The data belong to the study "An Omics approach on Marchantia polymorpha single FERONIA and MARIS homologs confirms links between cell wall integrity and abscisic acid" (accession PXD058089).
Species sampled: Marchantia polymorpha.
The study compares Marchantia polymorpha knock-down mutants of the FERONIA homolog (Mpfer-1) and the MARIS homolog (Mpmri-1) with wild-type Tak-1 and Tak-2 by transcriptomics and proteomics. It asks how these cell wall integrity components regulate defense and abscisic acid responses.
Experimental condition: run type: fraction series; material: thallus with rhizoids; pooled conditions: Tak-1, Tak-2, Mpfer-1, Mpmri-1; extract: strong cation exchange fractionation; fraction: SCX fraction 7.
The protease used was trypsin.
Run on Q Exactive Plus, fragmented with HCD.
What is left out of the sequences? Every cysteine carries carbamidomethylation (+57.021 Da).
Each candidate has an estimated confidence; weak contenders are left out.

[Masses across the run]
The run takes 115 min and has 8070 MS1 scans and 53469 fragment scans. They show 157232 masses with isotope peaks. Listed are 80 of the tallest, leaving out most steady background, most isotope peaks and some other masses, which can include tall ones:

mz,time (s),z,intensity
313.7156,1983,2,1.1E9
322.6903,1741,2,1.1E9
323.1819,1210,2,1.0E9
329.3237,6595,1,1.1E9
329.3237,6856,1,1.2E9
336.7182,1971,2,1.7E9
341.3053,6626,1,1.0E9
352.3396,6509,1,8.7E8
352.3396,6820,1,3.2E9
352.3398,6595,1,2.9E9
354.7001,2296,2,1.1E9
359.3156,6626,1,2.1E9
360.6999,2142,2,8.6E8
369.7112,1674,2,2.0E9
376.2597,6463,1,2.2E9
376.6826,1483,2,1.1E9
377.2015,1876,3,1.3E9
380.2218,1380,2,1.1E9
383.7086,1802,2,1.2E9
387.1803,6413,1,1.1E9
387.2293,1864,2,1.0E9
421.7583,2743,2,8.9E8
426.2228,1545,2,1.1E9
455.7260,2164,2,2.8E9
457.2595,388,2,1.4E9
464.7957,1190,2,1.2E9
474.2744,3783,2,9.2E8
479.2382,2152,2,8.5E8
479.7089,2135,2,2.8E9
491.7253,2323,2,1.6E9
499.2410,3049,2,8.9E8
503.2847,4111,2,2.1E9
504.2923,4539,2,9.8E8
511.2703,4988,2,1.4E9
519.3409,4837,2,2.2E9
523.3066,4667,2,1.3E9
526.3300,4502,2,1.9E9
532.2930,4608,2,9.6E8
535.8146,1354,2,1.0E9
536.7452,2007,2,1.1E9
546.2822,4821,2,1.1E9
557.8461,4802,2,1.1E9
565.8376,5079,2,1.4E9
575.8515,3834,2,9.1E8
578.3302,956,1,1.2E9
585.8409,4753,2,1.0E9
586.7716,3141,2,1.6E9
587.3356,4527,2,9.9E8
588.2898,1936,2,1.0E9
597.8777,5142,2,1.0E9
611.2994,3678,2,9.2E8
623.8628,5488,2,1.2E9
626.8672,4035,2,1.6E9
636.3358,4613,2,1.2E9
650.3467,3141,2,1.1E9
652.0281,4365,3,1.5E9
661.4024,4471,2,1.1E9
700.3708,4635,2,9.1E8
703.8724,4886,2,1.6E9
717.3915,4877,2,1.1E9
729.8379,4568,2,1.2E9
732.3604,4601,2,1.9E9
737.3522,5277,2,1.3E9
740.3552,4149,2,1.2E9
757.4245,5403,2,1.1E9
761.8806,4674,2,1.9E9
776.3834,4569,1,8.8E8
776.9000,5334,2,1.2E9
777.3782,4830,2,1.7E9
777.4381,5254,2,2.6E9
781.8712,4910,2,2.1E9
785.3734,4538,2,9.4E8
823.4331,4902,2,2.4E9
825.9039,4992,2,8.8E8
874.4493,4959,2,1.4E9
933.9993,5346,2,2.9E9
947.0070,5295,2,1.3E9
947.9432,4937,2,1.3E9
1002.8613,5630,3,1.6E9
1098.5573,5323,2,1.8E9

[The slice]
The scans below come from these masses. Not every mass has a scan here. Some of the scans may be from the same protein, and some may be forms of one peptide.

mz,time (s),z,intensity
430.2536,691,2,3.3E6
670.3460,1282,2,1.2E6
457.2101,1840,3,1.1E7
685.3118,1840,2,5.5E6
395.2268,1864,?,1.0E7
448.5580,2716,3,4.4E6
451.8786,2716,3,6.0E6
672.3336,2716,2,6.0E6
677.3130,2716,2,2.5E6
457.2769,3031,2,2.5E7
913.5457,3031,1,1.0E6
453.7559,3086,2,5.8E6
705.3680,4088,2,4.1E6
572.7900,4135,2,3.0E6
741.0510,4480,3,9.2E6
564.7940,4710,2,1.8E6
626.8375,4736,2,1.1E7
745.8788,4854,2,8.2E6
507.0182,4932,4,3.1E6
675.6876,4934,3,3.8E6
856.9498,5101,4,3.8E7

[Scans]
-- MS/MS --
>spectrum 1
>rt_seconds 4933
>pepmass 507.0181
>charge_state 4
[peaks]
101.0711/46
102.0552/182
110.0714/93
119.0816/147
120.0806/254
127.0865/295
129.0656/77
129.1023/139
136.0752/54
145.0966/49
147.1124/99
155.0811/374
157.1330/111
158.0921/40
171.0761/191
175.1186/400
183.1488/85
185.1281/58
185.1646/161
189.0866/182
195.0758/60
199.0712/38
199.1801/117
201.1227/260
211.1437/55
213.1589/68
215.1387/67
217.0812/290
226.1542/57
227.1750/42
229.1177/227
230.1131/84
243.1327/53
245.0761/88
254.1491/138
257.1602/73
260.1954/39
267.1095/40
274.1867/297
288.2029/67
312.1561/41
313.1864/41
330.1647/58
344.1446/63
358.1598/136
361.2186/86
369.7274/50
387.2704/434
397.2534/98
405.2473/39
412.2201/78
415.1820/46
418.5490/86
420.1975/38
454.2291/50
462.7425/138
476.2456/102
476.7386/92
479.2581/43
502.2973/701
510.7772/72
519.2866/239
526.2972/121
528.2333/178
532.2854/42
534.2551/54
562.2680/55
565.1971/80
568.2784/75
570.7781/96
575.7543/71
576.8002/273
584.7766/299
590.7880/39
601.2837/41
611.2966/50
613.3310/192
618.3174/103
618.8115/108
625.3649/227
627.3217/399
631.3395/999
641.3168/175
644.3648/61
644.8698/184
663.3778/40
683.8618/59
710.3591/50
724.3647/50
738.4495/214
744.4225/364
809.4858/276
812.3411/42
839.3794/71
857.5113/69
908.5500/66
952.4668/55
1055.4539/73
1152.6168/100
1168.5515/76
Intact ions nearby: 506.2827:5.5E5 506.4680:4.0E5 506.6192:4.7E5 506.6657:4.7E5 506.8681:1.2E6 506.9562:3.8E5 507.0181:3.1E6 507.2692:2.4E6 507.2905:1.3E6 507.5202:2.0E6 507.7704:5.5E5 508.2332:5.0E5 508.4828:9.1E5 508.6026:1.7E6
Peak annotations:
175.1186	y(1)
274.1867	y(2)
387.2704	y(3)
502.2973	y(4)
631.3395	y(5)
744.4225	y(6)
857.5113	y(7)
532.2854	y(13)^3
217.0812	b(2)
330.1647	b(3)
812.3411	b(7)
1055.4539	b(9)
528.2333	b(9)^2
1168.5515	b(10)
584.7766	b(10)^2
641.3168	b(11)^2
158.0921	y(1)-17
257.1602	y(2)-17
613.3310	y(5)-18
199.0712	b(2)-18
312.1561	b(3)-18
189.0866	a(2)
358.1598	internal IED
102.0552	imm E
110.0714	imm H
Shortlist: {"TDLTHEDKDLLIEDLVR": "99%"}
Source protein: phosphoenolpyruvate carboxylase (Mp_1g16440, A0AAF6AQT8)
Looks chimeric with: GPVIDEVALVEHLK, charge 3, m/z 506.96; its peaks: y(1) 147.1124, b(2) 155.0811, b(3) 254.1491, y(2) 260.1954, y(3) 397.2534, y(4) 526.2972, y(5) 625.3649, y(6) 738.4495, y(7) 809.4858, y(8) 908.5500, y(10) 1152.6168

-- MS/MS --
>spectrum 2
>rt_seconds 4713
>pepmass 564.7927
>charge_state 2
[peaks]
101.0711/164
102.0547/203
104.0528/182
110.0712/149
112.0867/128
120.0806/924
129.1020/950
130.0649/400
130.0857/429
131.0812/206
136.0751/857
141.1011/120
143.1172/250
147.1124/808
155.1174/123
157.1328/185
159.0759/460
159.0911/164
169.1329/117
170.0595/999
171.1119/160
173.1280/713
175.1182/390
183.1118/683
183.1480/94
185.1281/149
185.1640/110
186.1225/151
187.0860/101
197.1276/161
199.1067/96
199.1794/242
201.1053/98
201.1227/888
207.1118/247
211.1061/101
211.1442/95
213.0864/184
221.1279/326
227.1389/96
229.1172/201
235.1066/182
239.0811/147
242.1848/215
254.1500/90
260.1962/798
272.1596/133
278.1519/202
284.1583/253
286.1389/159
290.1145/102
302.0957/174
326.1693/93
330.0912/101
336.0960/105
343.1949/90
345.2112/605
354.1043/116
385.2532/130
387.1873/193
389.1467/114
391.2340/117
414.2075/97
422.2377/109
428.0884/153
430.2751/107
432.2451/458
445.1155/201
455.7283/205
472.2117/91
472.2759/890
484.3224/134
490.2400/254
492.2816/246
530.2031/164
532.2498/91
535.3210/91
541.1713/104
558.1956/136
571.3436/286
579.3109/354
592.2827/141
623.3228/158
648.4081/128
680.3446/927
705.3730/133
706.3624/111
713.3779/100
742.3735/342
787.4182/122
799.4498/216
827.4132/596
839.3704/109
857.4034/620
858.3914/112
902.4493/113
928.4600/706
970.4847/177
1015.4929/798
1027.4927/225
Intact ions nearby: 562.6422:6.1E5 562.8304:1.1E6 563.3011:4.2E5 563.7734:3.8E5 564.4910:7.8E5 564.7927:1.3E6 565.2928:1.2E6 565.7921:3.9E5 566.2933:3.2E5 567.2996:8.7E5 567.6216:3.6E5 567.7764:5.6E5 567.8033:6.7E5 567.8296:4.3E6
Peak annotations:
147.1124	y(1)
278.1519	y(2)
391.2340	y(3)
492.2816	y(4)
623.3228	y(5)
680.3446	y(6)
827.4132	y(7)
414.2075	y(7)^2
928.4600	y(8)
1015.4929	y(9)
201.1227	b(2)
129.1020	y(1)-18
130.0857	y(1)-17
455.7283	y(8)-18^2
183.1118	b(2)-18
284.1583	b(3)-18
173.1280	a(2)
290.1145	internal GMT
104.0528	imm M
120.0806	imm F
Shortlist: {"ISTFGMTLMK": "99%"}
Source protein: phosphoenolpyruvate carboxylase (Mp_1g16440, A0AAF6AQT8)

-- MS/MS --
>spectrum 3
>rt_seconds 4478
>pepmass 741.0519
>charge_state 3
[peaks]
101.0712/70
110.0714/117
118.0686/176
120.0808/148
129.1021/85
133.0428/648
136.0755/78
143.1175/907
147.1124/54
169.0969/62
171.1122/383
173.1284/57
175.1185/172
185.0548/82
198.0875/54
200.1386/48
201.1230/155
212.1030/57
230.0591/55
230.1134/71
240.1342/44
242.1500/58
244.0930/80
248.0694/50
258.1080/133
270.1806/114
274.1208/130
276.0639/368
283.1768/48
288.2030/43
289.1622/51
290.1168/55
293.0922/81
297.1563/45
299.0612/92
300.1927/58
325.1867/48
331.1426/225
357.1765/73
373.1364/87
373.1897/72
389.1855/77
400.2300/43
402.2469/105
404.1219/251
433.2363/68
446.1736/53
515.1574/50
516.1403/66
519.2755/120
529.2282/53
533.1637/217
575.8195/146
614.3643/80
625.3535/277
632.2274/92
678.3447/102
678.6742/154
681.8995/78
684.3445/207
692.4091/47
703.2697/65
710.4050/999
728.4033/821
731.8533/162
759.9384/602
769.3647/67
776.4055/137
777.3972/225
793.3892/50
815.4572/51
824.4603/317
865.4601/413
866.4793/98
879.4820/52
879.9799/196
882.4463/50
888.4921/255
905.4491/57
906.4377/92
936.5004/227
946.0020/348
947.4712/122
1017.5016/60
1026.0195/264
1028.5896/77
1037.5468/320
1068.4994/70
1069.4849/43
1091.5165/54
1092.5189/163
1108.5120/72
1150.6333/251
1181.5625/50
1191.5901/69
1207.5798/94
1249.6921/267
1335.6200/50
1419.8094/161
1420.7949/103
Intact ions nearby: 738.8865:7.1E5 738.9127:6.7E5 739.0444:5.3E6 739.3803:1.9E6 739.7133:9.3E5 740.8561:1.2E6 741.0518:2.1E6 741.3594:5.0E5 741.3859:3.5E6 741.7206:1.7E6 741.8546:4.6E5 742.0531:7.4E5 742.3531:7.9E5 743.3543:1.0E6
Peak annotations:
175.1185	y(1)
289.1622	y(2)
402.2469	y(3)
728.4033	y(6)
865.4601	y(7)
433.2363	y(7)^2
936.5004	y(8)
1037.5468	y(9)
519.2755	y(9)^2
1150.6333	y(10)
575.8195	y(10)^2
1249.6921	y(11)
625.3535	y(11)^2
681.8995	y(12)^2
1419.8094	y(13)
710.4050	y(13)^2
759.9384	y(14)^2
824.4603	y(15)^2
888.4921	y(16)^2
946.0020	y(17)^2
1026.0195	y(18)^2
684.3445	y(18)^3
171.1122	b(2)
331.1426	b(3)
446.1736	b(4)
703.2697	b(6)
815.4572	y(15)-18^2
879.4820	y(16)-18^2
879.9799	y(16)-17^2
1017.5016	y(18)-17^2
143.1175	a(2)
212.1030	internal TQ-18
230.1134	internal TQ
242.1500	internal QI
244.0930	internal DQ
248.0694	internal CD-28
258.1080	internal QE
270.1806	internal VGI
276.0639	internal CD
357.1765	internal QEV
373.1364	internal DQE
404.1219	internal CDQ
533.1637	internal CDQE
101.0712	imm Q
110.0714	imm H
133.0428	imm C(cam)
Shortlist: {"AVCDQEVGIVLTAHPTQINR": "99%"}
Source protein: phosphoenolpyruvate carboxylase (Mp_1g16440, A0AAF6AQT8)

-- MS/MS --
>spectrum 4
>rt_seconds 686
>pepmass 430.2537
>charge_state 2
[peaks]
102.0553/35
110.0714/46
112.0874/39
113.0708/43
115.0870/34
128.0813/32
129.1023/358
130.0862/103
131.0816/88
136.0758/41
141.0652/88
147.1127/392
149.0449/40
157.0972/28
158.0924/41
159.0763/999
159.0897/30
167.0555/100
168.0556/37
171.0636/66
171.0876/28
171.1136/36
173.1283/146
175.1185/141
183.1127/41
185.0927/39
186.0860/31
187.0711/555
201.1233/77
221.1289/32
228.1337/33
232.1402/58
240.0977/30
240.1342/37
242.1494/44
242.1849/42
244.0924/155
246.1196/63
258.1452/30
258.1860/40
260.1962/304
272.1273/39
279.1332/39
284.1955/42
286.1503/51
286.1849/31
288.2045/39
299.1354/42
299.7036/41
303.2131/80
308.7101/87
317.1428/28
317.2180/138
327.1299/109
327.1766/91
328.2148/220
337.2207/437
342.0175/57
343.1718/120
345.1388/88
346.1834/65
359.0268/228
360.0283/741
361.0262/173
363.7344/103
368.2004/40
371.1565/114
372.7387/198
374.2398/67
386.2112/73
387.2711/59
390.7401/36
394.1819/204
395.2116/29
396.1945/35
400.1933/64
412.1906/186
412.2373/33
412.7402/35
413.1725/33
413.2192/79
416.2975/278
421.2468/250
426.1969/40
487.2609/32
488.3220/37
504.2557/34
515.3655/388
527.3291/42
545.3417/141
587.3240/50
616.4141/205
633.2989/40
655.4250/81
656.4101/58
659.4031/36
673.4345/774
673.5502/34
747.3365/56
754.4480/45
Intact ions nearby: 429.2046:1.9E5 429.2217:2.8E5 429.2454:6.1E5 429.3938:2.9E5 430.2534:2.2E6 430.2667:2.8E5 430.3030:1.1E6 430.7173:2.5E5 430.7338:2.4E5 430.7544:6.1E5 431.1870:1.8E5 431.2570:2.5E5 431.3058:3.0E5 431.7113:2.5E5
Peak annotations:
147.1127	y(1)
303.2131	y(2)
416.2975	y(3)
515.3655	y(4)
258.1860	y(4)^2
616.4141	y(5)
308.7101	y(5)^2
673.4345	y(6)
337.2207	y(6)^2
372.7387	y(7)^2
187.0711	b(2)
244.0924	b(3)
345.1388	b(4)
129.1023	y(1)-18
130.0862	y(1)-17
286.1849	y(2)-17
299.7036	y(5)-18^2
655.4250	y(6)-18
656.4101	y(6)-17
328.2148	y(6)-18^2
363.7344	y(7)-18^2
327.1299	b(4)-18
426.1969	b(5)-18
159.0763	a(2)
317.1428	a(4)
421.2468	parent-18^2
173.1283	internal TV-28
183.1127	internal TV-18
201.1233	internal TV
240.1342	internal GTV-18
258.1452	internal GTV
112.0874	imm R-17
Shortlist: {"DAGTVIRK": "99%"}
Source protein: phosphoenolpyruvate carboxylase (Mp_1g16440, A0AAF6AQT8)

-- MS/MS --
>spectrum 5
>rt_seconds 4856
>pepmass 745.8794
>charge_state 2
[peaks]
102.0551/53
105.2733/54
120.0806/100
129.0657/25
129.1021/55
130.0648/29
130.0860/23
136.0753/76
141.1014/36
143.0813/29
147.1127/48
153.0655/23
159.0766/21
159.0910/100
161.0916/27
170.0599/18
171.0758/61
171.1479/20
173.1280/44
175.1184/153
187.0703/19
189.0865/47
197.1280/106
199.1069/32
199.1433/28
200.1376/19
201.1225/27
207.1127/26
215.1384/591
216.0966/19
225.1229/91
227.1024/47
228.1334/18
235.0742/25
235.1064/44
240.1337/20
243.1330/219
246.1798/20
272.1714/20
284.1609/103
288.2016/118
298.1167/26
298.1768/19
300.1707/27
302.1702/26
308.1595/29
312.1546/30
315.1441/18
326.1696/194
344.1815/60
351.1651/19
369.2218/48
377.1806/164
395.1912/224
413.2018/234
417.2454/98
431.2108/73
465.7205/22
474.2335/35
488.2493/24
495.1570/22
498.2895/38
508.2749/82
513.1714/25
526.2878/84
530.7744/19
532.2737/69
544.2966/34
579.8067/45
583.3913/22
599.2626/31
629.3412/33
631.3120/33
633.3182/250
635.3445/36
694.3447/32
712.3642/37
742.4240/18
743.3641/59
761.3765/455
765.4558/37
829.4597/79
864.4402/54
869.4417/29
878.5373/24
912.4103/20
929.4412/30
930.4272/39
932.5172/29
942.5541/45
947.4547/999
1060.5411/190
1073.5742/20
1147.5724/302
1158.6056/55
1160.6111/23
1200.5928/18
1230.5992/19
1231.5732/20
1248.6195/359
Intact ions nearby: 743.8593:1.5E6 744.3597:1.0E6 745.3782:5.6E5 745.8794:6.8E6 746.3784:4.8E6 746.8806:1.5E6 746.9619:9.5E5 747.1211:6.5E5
Peak annotations:
175.1184	y(1)
288.2016	y(2)
417.2454	y(3)
532.2737	y(4)
633.3182	y(5)
761.3765	y(6)
947.4547	y(7)
474.2335	y(7)^2
1060.5411	y(8)
530.7744	y(8)^2
1147.5724	y(9)
1248.6195	y(10)
243.1330	b(2)
344.1815	b(3)
431.2108	b(4)
544.2966	b(5)
743.3641	y(6)-18
929.4412	y(7)-18
930.4272	y(7)-17
465.7205	y(7)-17^2
1230.5992	y(10)-18
225.1229	b(2)-18
326.1696	b(3)-18
413.2018	b(4)-18
526.2878	b(5)-18
712.3642	b(6)-18
102.0551	a(1)
215.1384	a(2)
161.0916	internal TS-28
171.0758	internal TS-18
173.1280	internal SL-28
189.0865	internal TS
201.1225	internal SL
284.1609	internal ITS-18
300.1707	internal LW
302.1702	internal ITS
315.1441	internal WQ
488.2493	internal TSLW
159.0910	imm W
Shortlist: {"EITSLWQTDELR": "99%"}
Source protein: phosphoenolpyruvate carboxylase (Mp_1g16440, A0AAF6AQT8)

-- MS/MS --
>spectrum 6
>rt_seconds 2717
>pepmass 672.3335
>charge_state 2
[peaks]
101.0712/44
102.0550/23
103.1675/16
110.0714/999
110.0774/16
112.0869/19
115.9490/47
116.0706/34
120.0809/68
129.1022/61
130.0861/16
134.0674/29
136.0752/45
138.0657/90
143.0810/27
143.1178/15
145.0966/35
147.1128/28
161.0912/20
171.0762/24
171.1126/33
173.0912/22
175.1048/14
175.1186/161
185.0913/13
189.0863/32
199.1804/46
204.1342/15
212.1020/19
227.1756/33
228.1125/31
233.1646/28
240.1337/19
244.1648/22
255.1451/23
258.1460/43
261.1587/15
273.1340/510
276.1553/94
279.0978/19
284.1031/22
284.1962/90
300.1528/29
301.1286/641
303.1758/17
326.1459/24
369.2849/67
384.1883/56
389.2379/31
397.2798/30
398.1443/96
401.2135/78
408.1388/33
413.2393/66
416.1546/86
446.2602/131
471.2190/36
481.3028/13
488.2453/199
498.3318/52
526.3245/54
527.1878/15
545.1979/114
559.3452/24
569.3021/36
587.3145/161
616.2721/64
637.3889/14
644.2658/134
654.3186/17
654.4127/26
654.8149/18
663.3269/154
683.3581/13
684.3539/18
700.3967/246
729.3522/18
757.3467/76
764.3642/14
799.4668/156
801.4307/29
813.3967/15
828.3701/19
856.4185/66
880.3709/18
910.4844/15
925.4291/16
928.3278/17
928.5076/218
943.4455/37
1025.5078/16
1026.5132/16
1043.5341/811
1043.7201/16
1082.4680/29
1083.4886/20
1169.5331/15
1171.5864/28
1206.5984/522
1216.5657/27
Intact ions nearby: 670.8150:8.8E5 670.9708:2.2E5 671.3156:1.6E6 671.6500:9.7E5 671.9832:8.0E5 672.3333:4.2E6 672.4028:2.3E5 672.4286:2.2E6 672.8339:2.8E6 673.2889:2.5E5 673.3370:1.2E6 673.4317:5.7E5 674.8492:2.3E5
Peak annotations:
175.1186	y(1)
401.2135	y(3)
488.2453	y(4)
587.3145	y(5)
700.3967	y(6)
799.4668	y(7)
928.5076	y(8)
1043.5341	y(9)
1206.5984	y(10)
301.1286	b(2)
416.1546	b(3)
545.1979	b(4)
644.2658	b(5)
757.3467	b(6)
856.4185	b(7)
943.4455	b(8)
384.1883	y(3)-17
471.2190	y(4)-17
569.3021	y(5)-18
1026.5132	y(9)-17
398.1443	b(3)-18
527.1878	b(4)-18
273.1340	a(2)
616.2721	a(5)
729.3522	a(6)
663.3269	parent-18^2
185.0913	internal SP
279.0978	internal YD
408.1388	internal YDE
102.0550	imm E
110.0714	imm H
112.0869	imm R-17
136.0752	imm Y
Shortlist: {"HYDEVLVSPER": "99%"}
Source protein: phosphoenolpyruvate carboxylase (Mp_1g16440, A0AAF6AQT8)

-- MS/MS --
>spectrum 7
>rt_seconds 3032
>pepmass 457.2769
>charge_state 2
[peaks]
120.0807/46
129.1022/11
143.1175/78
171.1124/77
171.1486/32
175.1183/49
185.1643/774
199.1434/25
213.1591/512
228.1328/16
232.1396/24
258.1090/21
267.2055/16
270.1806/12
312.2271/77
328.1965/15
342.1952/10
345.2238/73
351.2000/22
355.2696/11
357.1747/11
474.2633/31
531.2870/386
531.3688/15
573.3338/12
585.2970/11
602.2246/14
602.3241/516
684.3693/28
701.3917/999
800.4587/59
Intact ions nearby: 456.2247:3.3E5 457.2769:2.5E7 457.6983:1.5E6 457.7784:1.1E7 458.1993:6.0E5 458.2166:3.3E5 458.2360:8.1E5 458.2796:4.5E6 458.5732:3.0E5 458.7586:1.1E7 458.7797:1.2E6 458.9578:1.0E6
Peak annotations:
175.1183	y(1)
232.1396	y(2)
345.2238	y(3)
474.2633	y(4)
531.2870	y(5)
602.3241	y(6)
701.3917	y(7)
351.2000	y(7)^2
800.4587	y(8)
213.1591	b(2)
312.2271	b(3)
328.1965	y(3)-17
585.2970	y(6)-17
684.3693	y(7)-17
342.1952	y(7)-18^2
185.1643	a(2)
143.1175	internal VA-28
171.1124	internal VA
171.1486	internal VV-28
199.1434	internal VV
228.1328	internal VAG
258.1090	internal AGE
270.1806	internal VVA
357.1747	internal VAGE
Shortlist: {"LVVAGELGR": "99%"}
Source protein: phosphoenolpyruvate carboxylase (Mp_1g16440, A0AAF6AQT8)

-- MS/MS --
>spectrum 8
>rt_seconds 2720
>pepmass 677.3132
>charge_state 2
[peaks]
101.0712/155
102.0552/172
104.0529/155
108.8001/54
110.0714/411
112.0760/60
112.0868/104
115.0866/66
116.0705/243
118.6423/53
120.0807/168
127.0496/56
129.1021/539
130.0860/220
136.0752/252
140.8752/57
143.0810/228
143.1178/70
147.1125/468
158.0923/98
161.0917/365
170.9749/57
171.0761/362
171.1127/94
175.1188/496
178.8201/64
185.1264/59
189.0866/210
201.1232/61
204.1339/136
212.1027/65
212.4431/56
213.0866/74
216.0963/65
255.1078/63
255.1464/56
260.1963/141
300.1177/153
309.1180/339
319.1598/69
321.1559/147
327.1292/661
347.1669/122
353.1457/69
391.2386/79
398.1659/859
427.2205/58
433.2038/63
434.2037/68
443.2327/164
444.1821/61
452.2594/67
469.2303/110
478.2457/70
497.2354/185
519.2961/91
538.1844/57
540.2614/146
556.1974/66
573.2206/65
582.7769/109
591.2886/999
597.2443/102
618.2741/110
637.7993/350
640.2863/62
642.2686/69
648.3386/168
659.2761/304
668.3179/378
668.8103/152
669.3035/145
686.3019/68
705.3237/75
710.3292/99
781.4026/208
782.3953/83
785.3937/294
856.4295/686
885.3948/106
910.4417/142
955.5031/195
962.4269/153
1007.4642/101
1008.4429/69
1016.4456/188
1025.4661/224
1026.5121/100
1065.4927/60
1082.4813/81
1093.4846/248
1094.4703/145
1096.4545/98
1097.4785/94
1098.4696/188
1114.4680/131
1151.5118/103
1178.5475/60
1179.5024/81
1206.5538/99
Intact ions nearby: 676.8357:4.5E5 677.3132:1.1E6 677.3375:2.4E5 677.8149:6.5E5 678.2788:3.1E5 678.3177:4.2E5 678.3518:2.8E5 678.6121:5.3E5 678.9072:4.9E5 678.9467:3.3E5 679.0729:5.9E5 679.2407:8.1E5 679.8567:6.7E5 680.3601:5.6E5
Peak annotations:
175.1188	y(1)
469.2303	y(3)
540.2614	y(4)
668.3179	y(5)
781.4026	y(6)
910.4417	y(7)
1025.4661	y(8)
591.2886	y(9)^2
444.1821	b(4)
573.2206	b(5)
686.3019	b(6)
885.3948	b(8)
1016.4456	b(9)
1179.5024	b(10)
158.0923	y(1)-17
321.1559	y(2)-17
1007.4642	y(8)-18
1008.4429	y(8)-17
582.7769	y(9)-17^2
640.2863	y(10)-17^2
556.1974	b(5)-17
434.2037	b(8)-18^2
1151.5118	a(10)
668.8103	parent-17^2
101.0712	imm Q
102.0552	imm E
104.0529	imm M
112.0868	imm R-17
136.0752	imm Y
Shortlist: {"GDRDELQAMYR": "99%"}
Source protein: phosphoenolpyruvate carboxylase (Mp_1g16440, A0AAF6AQT8)

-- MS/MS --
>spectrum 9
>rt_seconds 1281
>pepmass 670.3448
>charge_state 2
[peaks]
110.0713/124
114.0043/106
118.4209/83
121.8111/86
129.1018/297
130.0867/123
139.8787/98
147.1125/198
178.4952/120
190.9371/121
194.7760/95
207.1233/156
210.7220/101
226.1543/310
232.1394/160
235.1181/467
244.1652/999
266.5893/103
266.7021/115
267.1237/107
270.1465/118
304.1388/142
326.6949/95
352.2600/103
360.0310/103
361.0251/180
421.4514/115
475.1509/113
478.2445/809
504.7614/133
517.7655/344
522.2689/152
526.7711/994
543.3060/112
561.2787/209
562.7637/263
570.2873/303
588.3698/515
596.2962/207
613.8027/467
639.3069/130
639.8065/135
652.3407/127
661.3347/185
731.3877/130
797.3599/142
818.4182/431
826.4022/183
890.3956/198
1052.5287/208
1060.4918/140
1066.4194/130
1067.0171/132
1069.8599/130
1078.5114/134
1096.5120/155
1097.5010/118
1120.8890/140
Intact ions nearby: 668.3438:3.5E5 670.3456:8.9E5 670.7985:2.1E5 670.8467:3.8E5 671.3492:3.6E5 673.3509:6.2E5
Peak annotations:
147.1125	y(1)
244.1652	y(2)
543.3060	y(5)
731.3877	y(7)
818.4182	y(8)
478.2445	y(9)^2
1052.5287	y(10)
526.7711	y(10)^2
570.2873	y(11)^2
613.8027	y(12)^2
522.2689	b(5)
1096.5120	b(11)
129.1018	y(1)-18
130.0867	y(1)-17
226.1543	y(2)-18
517.7655	y(10)-18^2
561.2787	y(11)-18^2
270.1465	b(3)-18
1078.5114	b(11)-18
661.3347	parent-18^2
207.1233	internal PH-28
235.1181	internal PH
110.0713	imm H
Shortlist: {"ISSPHSSTPTTPK": "99%"}
Source protein: phosphoenolpyruvate carboxylase (Mp_1g16440, A0AAF6AQT8)

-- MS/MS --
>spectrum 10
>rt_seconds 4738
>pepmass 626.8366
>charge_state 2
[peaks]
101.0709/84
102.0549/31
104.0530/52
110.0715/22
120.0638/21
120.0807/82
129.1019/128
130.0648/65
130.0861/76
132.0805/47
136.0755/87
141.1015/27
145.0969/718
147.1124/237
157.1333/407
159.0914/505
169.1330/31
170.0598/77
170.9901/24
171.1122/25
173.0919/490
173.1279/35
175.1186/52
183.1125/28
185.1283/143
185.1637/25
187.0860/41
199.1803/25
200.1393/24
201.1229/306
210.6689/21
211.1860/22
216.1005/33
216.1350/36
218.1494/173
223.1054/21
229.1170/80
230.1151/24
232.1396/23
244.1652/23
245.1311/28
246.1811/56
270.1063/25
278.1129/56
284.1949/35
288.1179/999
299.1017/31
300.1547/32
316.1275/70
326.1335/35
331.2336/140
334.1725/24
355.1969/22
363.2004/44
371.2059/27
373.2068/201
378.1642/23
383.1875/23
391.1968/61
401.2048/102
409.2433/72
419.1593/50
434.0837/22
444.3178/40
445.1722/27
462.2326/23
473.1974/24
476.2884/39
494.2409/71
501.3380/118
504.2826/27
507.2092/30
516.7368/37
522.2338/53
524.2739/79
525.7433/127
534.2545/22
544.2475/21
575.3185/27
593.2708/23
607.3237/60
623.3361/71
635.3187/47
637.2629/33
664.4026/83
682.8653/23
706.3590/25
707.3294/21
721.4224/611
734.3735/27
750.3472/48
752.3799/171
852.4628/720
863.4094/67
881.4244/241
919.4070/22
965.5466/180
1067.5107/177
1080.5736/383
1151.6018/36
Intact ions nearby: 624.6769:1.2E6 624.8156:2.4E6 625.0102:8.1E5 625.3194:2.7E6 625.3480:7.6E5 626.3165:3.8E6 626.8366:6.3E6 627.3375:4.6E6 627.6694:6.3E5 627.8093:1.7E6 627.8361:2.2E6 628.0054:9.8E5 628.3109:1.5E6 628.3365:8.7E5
Peak annotations:
147.1124	y(1)
218.1494	y(2)
331.2336	y(3)
444.3178	y(4)
501.3380	y(5)
664.4026	y(6)
721.4224	y(7)
852.4628	y(8)
965.5466	y(9)
1080.5736	y(10)
1151.6018	y(11)
173.0919	b(2)
288.1179	b(3)
401.2048	b(4)
129.1019	y(1)-18
130.0861	y(1)-17
200.1393	y(2)-18
201.1229	y(2)-17
270.1063	b(3)-18
383.1875	b(4)-18
145.0969	a(2)
373.2068	a(4)
171.1122	internal GL
229.1170	internal DI
245.1311	internal IM
278.1129	internal GYG
284.1949	internal GLI
300.1547	internal ADI
334.1725	internal YGL
391.1968	internal GYGL
104.0530	imm M
136.0755	imm Y
Shortlist: {"TADIMGYGLIAK": "99%"}
Source protein: phosphoenolpyruvate carboxylase (Mp_1g16440, A0AAF6AQT8)
Looks chimeric with: ALWEEVDYVK, charge 2, m/z 626.32; its peaks: b(2) 185.1283, y(2) 246.1811, b(3) 371.2059, y(3) 409.2433, y(4) 524.2739, y(5) 623.3361, y(6) 752.3799, y(7) 881.4244

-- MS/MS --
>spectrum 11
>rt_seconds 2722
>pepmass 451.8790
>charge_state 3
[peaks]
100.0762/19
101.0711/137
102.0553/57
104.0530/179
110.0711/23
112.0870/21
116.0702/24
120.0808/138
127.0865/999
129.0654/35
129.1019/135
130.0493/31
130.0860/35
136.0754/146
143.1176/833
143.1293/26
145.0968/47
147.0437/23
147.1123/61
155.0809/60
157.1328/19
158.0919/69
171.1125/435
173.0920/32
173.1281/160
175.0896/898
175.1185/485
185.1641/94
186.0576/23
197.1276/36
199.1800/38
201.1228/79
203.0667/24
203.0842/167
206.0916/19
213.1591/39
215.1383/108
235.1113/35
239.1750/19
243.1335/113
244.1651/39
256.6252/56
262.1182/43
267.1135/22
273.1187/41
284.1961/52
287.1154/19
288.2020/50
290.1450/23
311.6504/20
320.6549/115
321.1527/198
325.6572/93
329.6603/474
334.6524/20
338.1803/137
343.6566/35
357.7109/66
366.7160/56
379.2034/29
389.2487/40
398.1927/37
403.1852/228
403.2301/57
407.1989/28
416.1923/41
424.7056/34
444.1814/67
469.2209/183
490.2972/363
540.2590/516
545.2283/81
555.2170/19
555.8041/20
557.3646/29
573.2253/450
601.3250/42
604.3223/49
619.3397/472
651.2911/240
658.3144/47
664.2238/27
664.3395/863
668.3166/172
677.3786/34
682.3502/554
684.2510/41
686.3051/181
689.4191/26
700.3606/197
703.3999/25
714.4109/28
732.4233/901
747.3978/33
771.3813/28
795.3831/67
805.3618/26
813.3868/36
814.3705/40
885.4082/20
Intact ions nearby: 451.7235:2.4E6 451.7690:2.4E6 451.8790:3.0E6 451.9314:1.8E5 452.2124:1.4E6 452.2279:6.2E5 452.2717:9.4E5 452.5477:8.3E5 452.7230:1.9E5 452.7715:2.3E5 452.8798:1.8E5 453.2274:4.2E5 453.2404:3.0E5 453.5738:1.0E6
Same neutral mass as scan 8, in a different charge state and at about the same time. The peaks in common include scan 8's b(4), b(5), b(6), b(8), y(1), y(3), y(4) and y(5).
Peak annotations:
175.1185	y(1)
338.1803	y(2)
469.2209	y(3)
235.1113	y(3)^2
540.2590	y(4)
668.3166	y(5)
444.1814	b(4)
573.2253	b(5)
287.1154	b(5)^2
686.3051	b(6)
343.6566	b(6)^2
814.3705	b(7)
885.4082	b(8)
158.0919	y(1)-17
321.1527	y(2)-17
262.1182	y(4)-17^2
651.2911	y(5)-17
555.2170	b(5)-18
334.6524	b(6)-18^2
545.2283	a(5)
658.3144	a(6)
101.0711	imm Q
102.0553	imm E
104.0530	imm M
112.0870	imm R-17
136.0754	imm Y
Shortlist: {"GDRDELQAMYR": "99%"}
Source protein: phosphoenolpyruvate carboxylase (Mp_1g16440, A0AAF6AQT8)

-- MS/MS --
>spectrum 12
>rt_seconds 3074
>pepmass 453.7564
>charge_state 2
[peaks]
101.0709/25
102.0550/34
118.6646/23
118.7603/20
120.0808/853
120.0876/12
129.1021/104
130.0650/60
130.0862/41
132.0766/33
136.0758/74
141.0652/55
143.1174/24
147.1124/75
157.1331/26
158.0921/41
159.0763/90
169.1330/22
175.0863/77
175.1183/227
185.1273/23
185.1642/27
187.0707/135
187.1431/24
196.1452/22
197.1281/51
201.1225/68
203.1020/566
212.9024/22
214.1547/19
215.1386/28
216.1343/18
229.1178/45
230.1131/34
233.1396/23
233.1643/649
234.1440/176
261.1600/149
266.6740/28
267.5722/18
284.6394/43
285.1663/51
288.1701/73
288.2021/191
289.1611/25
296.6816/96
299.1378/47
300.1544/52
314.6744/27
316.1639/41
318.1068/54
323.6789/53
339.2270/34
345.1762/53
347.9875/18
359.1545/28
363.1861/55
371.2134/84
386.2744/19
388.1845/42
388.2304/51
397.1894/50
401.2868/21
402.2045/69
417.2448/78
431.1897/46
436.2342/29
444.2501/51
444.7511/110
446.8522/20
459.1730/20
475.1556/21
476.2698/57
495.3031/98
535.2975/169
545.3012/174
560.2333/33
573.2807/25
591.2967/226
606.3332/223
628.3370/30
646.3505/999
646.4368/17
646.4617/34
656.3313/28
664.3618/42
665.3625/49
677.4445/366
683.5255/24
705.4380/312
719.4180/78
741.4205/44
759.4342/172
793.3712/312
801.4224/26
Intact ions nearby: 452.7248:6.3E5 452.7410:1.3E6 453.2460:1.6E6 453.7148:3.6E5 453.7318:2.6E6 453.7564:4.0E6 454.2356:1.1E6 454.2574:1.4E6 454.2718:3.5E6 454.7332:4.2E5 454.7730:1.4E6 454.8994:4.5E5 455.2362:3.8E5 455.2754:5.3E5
Peak annotations:
175.1183	y(1)
288.2021	y(2)
417.2448	y(3)
545.3012	y(4)
646.3505	y(5)
323.6789	y(5)^2
759.4342	y(6)
261.1600	b(2)
158.0921	y(1)-17
628.3370	y(5)-18
314.6744	y(5)-18^2
741.4205	y(6)-18
371.2134	y(6)-18^2
233.1643	a(2)
444.7511	parent-18^2
187.1431	internal LT-28
197.1281	internal LT-18
215.1386	internal LT
230.1131	internal TQ
359.1545	internal TQE
101.0709	imm Q
102.0550	imm E
120.0808	imm F
Shortlist: {"FLTQELR": "98%"}
Source protein: phosphoenolpyruvate carboxylase (Mp_1g16440, A0AAF6AQT8)

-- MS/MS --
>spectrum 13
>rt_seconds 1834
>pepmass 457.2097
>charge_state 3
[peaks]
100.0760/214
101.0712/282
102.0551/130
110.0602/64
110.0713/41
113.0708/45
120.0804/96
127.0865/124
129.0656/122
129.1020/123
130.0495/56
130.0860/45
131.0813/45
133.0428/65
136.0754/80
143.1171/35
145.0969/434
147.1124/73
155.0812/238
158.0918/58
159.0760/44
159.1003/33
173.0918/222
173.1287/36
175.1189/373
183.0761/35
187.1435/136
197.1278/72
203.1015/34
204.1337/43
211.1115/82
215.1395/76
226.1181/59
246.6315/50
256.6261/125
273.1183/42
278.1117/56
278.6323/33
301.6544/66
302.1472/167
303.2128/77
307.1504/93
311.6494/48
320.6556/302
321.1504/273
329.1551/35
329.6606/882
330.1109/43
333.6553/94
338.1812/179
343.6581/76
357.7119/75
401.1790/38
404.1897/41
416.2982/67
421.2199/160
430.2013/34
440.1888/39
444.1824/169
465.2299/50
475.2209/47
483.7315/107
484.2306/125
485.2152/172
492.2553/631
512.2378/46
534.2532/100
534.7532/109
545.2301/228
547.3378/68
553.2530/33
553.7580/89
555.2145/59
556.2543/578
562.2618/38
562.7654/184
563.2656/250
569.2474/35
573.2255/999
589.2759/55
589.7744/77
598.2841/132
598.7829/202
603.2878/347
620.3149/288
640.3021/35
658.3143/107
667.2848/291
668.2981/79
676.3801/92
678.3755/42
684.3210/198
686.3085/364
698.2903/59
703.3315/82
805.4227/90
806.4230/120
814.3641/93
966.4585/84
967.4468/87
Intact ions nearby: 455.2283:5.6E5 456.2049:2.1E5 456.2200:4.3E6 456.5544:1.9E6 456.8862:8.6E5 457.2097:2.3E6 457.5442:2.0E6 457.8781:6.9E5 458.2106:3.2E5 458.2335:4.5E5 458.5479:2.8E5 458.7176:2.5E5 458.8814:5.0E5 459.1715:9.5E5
Compared with scan 11, the neutral mass is about 15.99 Da heavier. The peaks in common include that scan's b(4), b(5), b(6), b(6)^2, b(7), y(1) and y(2). Moved by the same mass: scan 11's y(3) to 485.2152, y(4) to 556.2543.
Peak annotations:
175.1189	y(1)
338.1812	y(2)
485.2152	y(3)
556.2543	y(4)
278.6323	y(4)^2
329.1551	b(3)
444.1824	b(4)
573.2255	b(5)
686.3085	b(6)
343.6581	b(6)^2
814.3641	b(7)
158.0918	y(1)-17
321.1504	y(2)-17
421.2199	y(3)-64
492.2553	y(4)-64
246.6315	y(4)-64^2
620.3149	y(5)-64
667.2848	y(5)-17
512.2378	y(8)-18^2
555.2145	b(5)-18
278.1117	b(5)-18^2
668.2981	b(6)-18
545.2301	a(5)
658.3143	a(6)
401.1790	internal RDE
101.0712	imm Q
102.0551	imm E
136.0754	imm Y
Shortlist: {"GDRDELQAM(+15.99)YR": "99%"}
Source protein: phosphoenolpyruvate carboxylase (Mp_1g16440, A0AAF6AQT8)

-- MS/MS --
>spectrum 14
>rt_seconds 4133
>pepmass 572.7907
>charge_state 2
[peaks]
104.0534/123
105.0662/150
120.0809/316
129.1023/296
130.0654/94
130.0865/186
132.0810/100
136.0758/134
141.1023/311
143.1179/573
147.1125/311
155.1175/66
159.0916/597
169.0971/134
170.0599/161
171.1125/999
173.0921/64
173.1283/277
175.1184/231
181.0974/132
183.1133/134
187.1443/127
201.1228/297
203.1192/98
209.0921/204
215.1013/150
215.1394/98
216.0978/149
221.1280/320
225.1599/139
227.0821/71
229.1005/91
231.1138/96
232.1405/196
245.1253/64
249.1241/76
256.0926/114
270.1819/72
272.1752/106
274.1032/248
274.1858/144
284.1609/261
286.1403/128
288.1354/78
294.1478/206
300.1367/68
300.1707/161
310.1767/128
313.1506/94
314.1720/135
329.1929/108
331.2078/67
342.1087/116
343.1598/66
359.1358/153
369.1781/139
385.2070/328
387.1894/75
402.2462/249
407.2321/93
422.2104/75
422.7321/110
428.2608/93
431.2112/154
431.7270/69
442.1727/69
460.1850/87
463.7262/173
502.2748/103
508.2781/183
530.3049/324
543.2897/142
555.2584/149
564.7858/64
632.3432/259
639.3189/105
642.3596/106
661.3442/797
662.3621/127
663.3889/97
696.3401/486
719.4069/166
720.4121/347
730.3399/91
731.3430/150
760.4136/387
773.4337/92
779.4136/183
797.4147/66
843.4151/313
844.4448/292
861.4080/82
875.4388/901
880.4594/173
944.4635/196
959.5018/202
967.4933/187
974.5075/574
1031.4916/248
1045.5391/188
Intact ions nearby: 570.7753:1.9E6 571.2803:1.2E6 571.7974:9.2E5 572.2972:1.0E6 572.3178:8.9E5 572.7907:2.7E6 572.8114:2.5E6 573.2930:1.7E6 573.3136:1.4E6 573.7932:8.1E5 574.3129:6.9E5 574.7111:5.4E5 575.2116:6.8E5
Against scan 2, the neutral mass is about 16.00 Da heavier. Shared peaks include that scan's b(2) and y(1). Moved by the same mass: that scan's y(2) to 294.1478, y(3) to 407.2321, y(4) to 508.2781, y(5) to 639.3189, y(6) to 696.3401.
Peak annotations:
147.1125	y(1)
294.1478	y(2)
407.2321	y(3)
508.2781	y(4)
639.3189	y(5)
696.3401	y(6)
843.4151	y(7)
422.2104	y(7)^2
944.4635	y(8)
1031.4916	y(9)
201.1228	b(2)
129.1023	y(1)-18
130.0865	y(1)-17
632.3432	y(6)-64
779.4136	y(7)-64
880.4594	y(8)-64
463.7262	y(8)-18^2
967.4933	y(9)-64
183.1133	b(2)-18
284.1609	b(3)-18
173.1283	a(2)
104.0534	imm M
120.0809	imm F
Shortlist: {"ISTFGMTLM(+15.99)K": "99%"}
Source protein: phosphoenolpyruvate carboxylase (Mp_1g16440, A0AAF6AQT8)

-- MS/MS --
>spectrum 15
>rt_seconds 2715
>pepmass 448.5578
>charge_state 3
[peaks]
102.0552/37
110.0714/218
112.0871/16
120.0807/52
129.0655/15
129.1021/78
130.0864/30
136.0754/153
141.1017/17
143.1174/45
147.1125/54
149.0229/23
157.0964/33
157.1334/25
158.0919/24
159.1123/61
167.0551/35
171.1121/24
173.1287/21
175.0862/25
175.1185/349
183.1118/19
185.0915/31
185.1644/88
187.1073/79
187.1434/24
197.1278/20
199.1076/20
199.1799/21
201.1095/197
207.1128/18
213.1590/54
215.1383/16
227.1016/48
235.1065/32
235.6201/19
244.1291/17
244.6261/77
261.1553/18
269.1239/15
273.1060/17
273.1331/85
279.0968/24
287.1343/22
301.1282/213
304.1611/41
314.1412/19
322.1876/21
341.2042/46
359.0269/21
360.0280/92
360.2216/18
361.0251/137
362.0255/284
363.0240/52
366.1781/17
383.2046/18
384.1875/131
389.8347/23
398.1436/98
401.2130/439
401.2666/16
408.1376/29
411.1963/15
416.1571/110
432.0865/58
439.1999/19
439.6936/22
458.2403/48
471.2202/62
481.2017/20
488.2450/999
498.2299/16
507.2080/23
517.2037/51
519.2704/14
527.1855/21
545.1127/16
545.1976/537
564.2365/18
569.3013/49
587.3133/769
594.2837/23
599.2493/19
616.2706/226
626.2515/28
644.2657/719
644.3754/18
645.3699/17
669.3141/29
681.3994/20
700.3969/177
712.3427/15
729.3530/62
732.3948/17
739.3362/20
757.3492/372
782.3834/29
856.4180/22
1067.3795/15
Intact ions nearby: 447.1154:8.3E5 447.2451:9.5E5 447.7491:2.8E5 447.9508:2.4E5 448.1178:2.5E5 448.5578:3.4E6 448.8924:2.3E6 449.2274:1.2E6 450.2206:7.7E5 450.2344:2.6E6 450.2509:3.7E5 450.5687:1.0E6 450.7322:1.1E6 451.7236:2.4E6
The same neutral mass as scan 6, in a different charge state and at about the same time. Recurring here: that scan's b(5), b(6), b(7), y(1), y(3), y(4), y(5) and y(6).
Peak annotations:
175.1185	y(1)
304.1611	y(2)
401.2130	y(3)
201.1095	y(3)^2
488.2450	y(4)
244.6261	y(4)^2
587.3133	y(5)
700.3969	y(6)
301.1282	b(2)
416.1571	b(3)
545.1976	b(4)
273.1060	b(4)^2
644.2657	b(5)
757.3492	b(6)
856.4180	b(7)
158.0919	y(1)-17
287.1343	y(2)-17
383.2046	y(3)-18
384.1875	y(3)-17
471.2202	y(4)-17
235.6201	y(4)-18^2
569.3013	y(5)-18
398.1436	b(3)-18
527.1855	b(4)-18
626.2515	b(5)-18
739.3362	b(6)-18
273.1331	a(2)
517.2037	a(4)
616.2706	a(5)
729.3530	a(6)
157.0964	internal SP-28
159.1123	internal VS-28
185.0915	internal SP
185.1644	internal VL-28
187.1073	internal VS
199.1076	internal PE-28
213.1590	internal VL
227.1016	internal PE
279.0968	internal YD
408.1376	internal YDE
507.2080	internal YDEV
102.0552	imm E
110.0714	imm H
112.0871	imm R-17
136.0754	imm Y
Shortlist: {"HYDEVLVSPER": "99%"}
Source protein: phosphoenolpyruvate carboxylase (Mp_1g16440, A0AAF6AQT8)

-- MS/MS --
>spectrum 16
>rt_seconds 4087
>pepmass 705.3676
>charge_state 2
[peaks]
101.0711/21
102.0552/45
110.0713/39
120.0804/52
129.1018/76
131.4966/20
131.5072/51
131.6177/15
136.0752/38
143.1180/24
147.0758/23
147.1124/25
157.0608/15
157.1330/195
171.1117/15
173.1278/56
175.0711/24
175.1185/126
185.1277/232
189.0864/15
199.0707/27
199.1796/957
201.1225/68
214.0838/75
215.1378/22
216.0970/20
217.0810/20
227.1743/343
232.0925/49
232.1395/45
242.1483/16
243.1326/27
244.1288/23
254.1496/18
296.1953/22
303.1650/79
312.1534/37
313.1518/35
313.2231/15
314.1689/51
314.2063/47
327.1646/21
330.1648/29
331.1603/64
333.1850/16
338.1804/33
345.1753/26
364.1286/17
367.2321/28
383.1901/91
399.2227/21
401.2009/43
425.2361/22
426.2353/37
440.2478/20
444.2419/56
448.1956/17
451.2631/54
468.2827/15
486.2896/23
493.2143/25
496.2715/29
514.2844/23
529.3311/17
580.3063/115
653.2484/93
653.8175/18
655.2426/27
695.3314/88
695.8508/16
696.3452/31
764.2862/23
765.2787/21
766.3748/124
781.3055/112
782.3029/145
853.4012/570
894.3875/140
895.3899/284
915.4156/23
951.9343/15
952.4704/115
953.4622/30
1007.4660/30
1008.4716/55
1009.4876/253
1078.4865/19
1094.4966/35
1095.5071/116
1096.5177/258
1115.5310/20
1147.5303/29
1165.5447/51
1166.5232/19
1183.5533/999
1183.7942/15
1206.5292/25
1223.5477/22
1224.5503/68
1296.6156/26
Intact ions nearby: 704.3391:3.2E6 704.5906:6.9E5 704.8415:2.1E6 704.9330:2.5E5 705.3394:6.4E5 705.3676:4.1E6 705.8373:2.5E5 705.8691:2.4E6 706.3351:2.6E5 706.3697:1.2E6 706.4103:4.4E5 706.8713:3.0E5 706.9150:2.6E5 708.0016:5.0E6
Peak annotations:
175.1185	y(1)
338.1804	y(2)
451.2631	y(3)
580.3063	y(4)
695.3314	y(5)
766.3748	y(6)
853.4012	y(7)
952.4704	y(8)
1009.4876	y(9)
1096.5177	y(10)
1183.5533	y(11)
227.1743	b(2)
314.2063	b(3)
1165.5447	y(11)-18
1166.5232	y(11)-17
296.1953	b(3)-18
440.2478	b(5)-18
199.1796	a(2)
147.0758	internal SS-28
157.0608	internal SS-18
173.1278	internal IS-28
175.0711	internal SS
201.1225	internal IS
215.1378	internal EL-28
232.0925	internal SSG
243.1326	internal EL
244.1288	internal SGV
331.1603	internal SSGV
345.1753	internal ISSG
102.0552	imm E
136.0752	imm Y
Shortlist: {"LISSGVSADELYR": "99%"}
Source protein: phosphoenolpyruvate carboxylase (Mp_1g16440, A0AAF6AQT8)
Looks chimeric with: ALESILQCCTGR, charge 2, m/z 704.34; its peaks: b(2) 185.1277, y(2) 232.1395, b(3) 314.1689, y(3) 333.1850, b(4) 401.2009, y(4) 493.2143, b(5) 514.2844, y(5) 653.2484, y(6) 781.3055, y(7) 894.3875, y(8) 1007.4660, y(9) 1094.4966, y(10) 1223.5477

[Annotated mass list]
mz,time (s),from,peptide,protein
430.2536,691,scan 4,DAGTVIRK,phosphoenolpyruvate carboxylase (A0AAF6AQT8)
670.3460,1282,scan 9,ISSPHSSTPTTPK,phosphoenolpyruvate carboxylase (A0AAF6AQT8)
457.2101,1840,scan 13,GDRDELQAM(+15.99)YR,phosphoenolpyruvate carboxylase (A0AAF6AQT8)
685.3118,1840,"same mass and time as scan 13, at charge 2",GDRDELQAM(+15.99)YR,phosphoenolpyruvate carboxylase (A0AAF6AQT8)
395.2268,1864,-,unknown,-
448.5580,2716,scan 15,HYDEVLVSPER,phosphoenolpyruvate carboxylase (A0AAF6AQT8)
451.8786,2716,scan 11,GDRDELQAMYR,phosphoenolpyruvate carboxylase (A0AAF6AQT8)
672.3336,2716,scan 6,HYDEVLVSPER,phosphoenolpyruvate carboxylase (A0AAF6AQT8)
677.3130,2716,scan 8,GDRDELQAMYR,phosphoenolpyruvate carboxylase (A0AAF6AQT8)
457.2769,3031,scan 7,LVVAGELGR,phosphoenolpyruvate carboxylase (A0AAF6AQT8)
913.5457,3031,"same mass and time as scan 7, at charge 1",LVVAGELGR,phosphoenolpyruvate carboxylase (A0AAF6AQT8)
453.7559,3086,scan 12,FLTQELR,phosphoenolpyruvate carboxylase (A0AAF6AQT8)
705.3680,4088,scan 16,LISSGVSADELYR,phosphoenolpyruvate carboxylase (A0AAF6AQT8)
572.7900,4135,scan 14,ISTFGMTLM(+15.99)K,phosphoenolpyruvate carboxylase (A0AAF6AQT8)
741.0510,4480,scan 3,AVCDQEVGIVLTAHPTQINR,phosphoenolpyruvate carboxylase (A0AAF6AQT8)
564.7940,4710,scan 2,ISTFGMTLMK,phosphoenolpyruvate carboxylase (A0AAF6AQT8)
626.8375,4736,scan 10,TADIMGYGLIAK,phosphoenolpyruvate carboxylase (A0AAF6AQT8)
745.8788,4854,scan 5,EITSLWQTDELR,phosphoenolpyruvate carboxylase (A0AAF6AQT8)
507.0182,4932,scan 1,TDLTHEDKDLLIEDLVR,phosphoenolpyruvate carboxylase (A0AAF6AQT8)
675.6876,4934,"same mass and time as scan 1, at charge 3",TDLTHEDKDLLIEDLVR,phosphoenolpyruvate carboxylase (A0AAF6AQT8)
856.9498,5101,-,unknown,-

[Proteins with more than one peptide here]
- Scans 1, 2, 3, 4, 5, 6, 7, 8, 9, 10, 11, 12, 13, 14, 15 and 16: 12 peptides of phosphoenolpyruvate carboxylase (Mp_1g16440, A0AAF6AQT8). These scans cover residues 128-160, 180-208, 396-407, 425-437, 549-558, 595-601, 661-669, 690-697, 927-937 and 963-973 of its 1060 residues.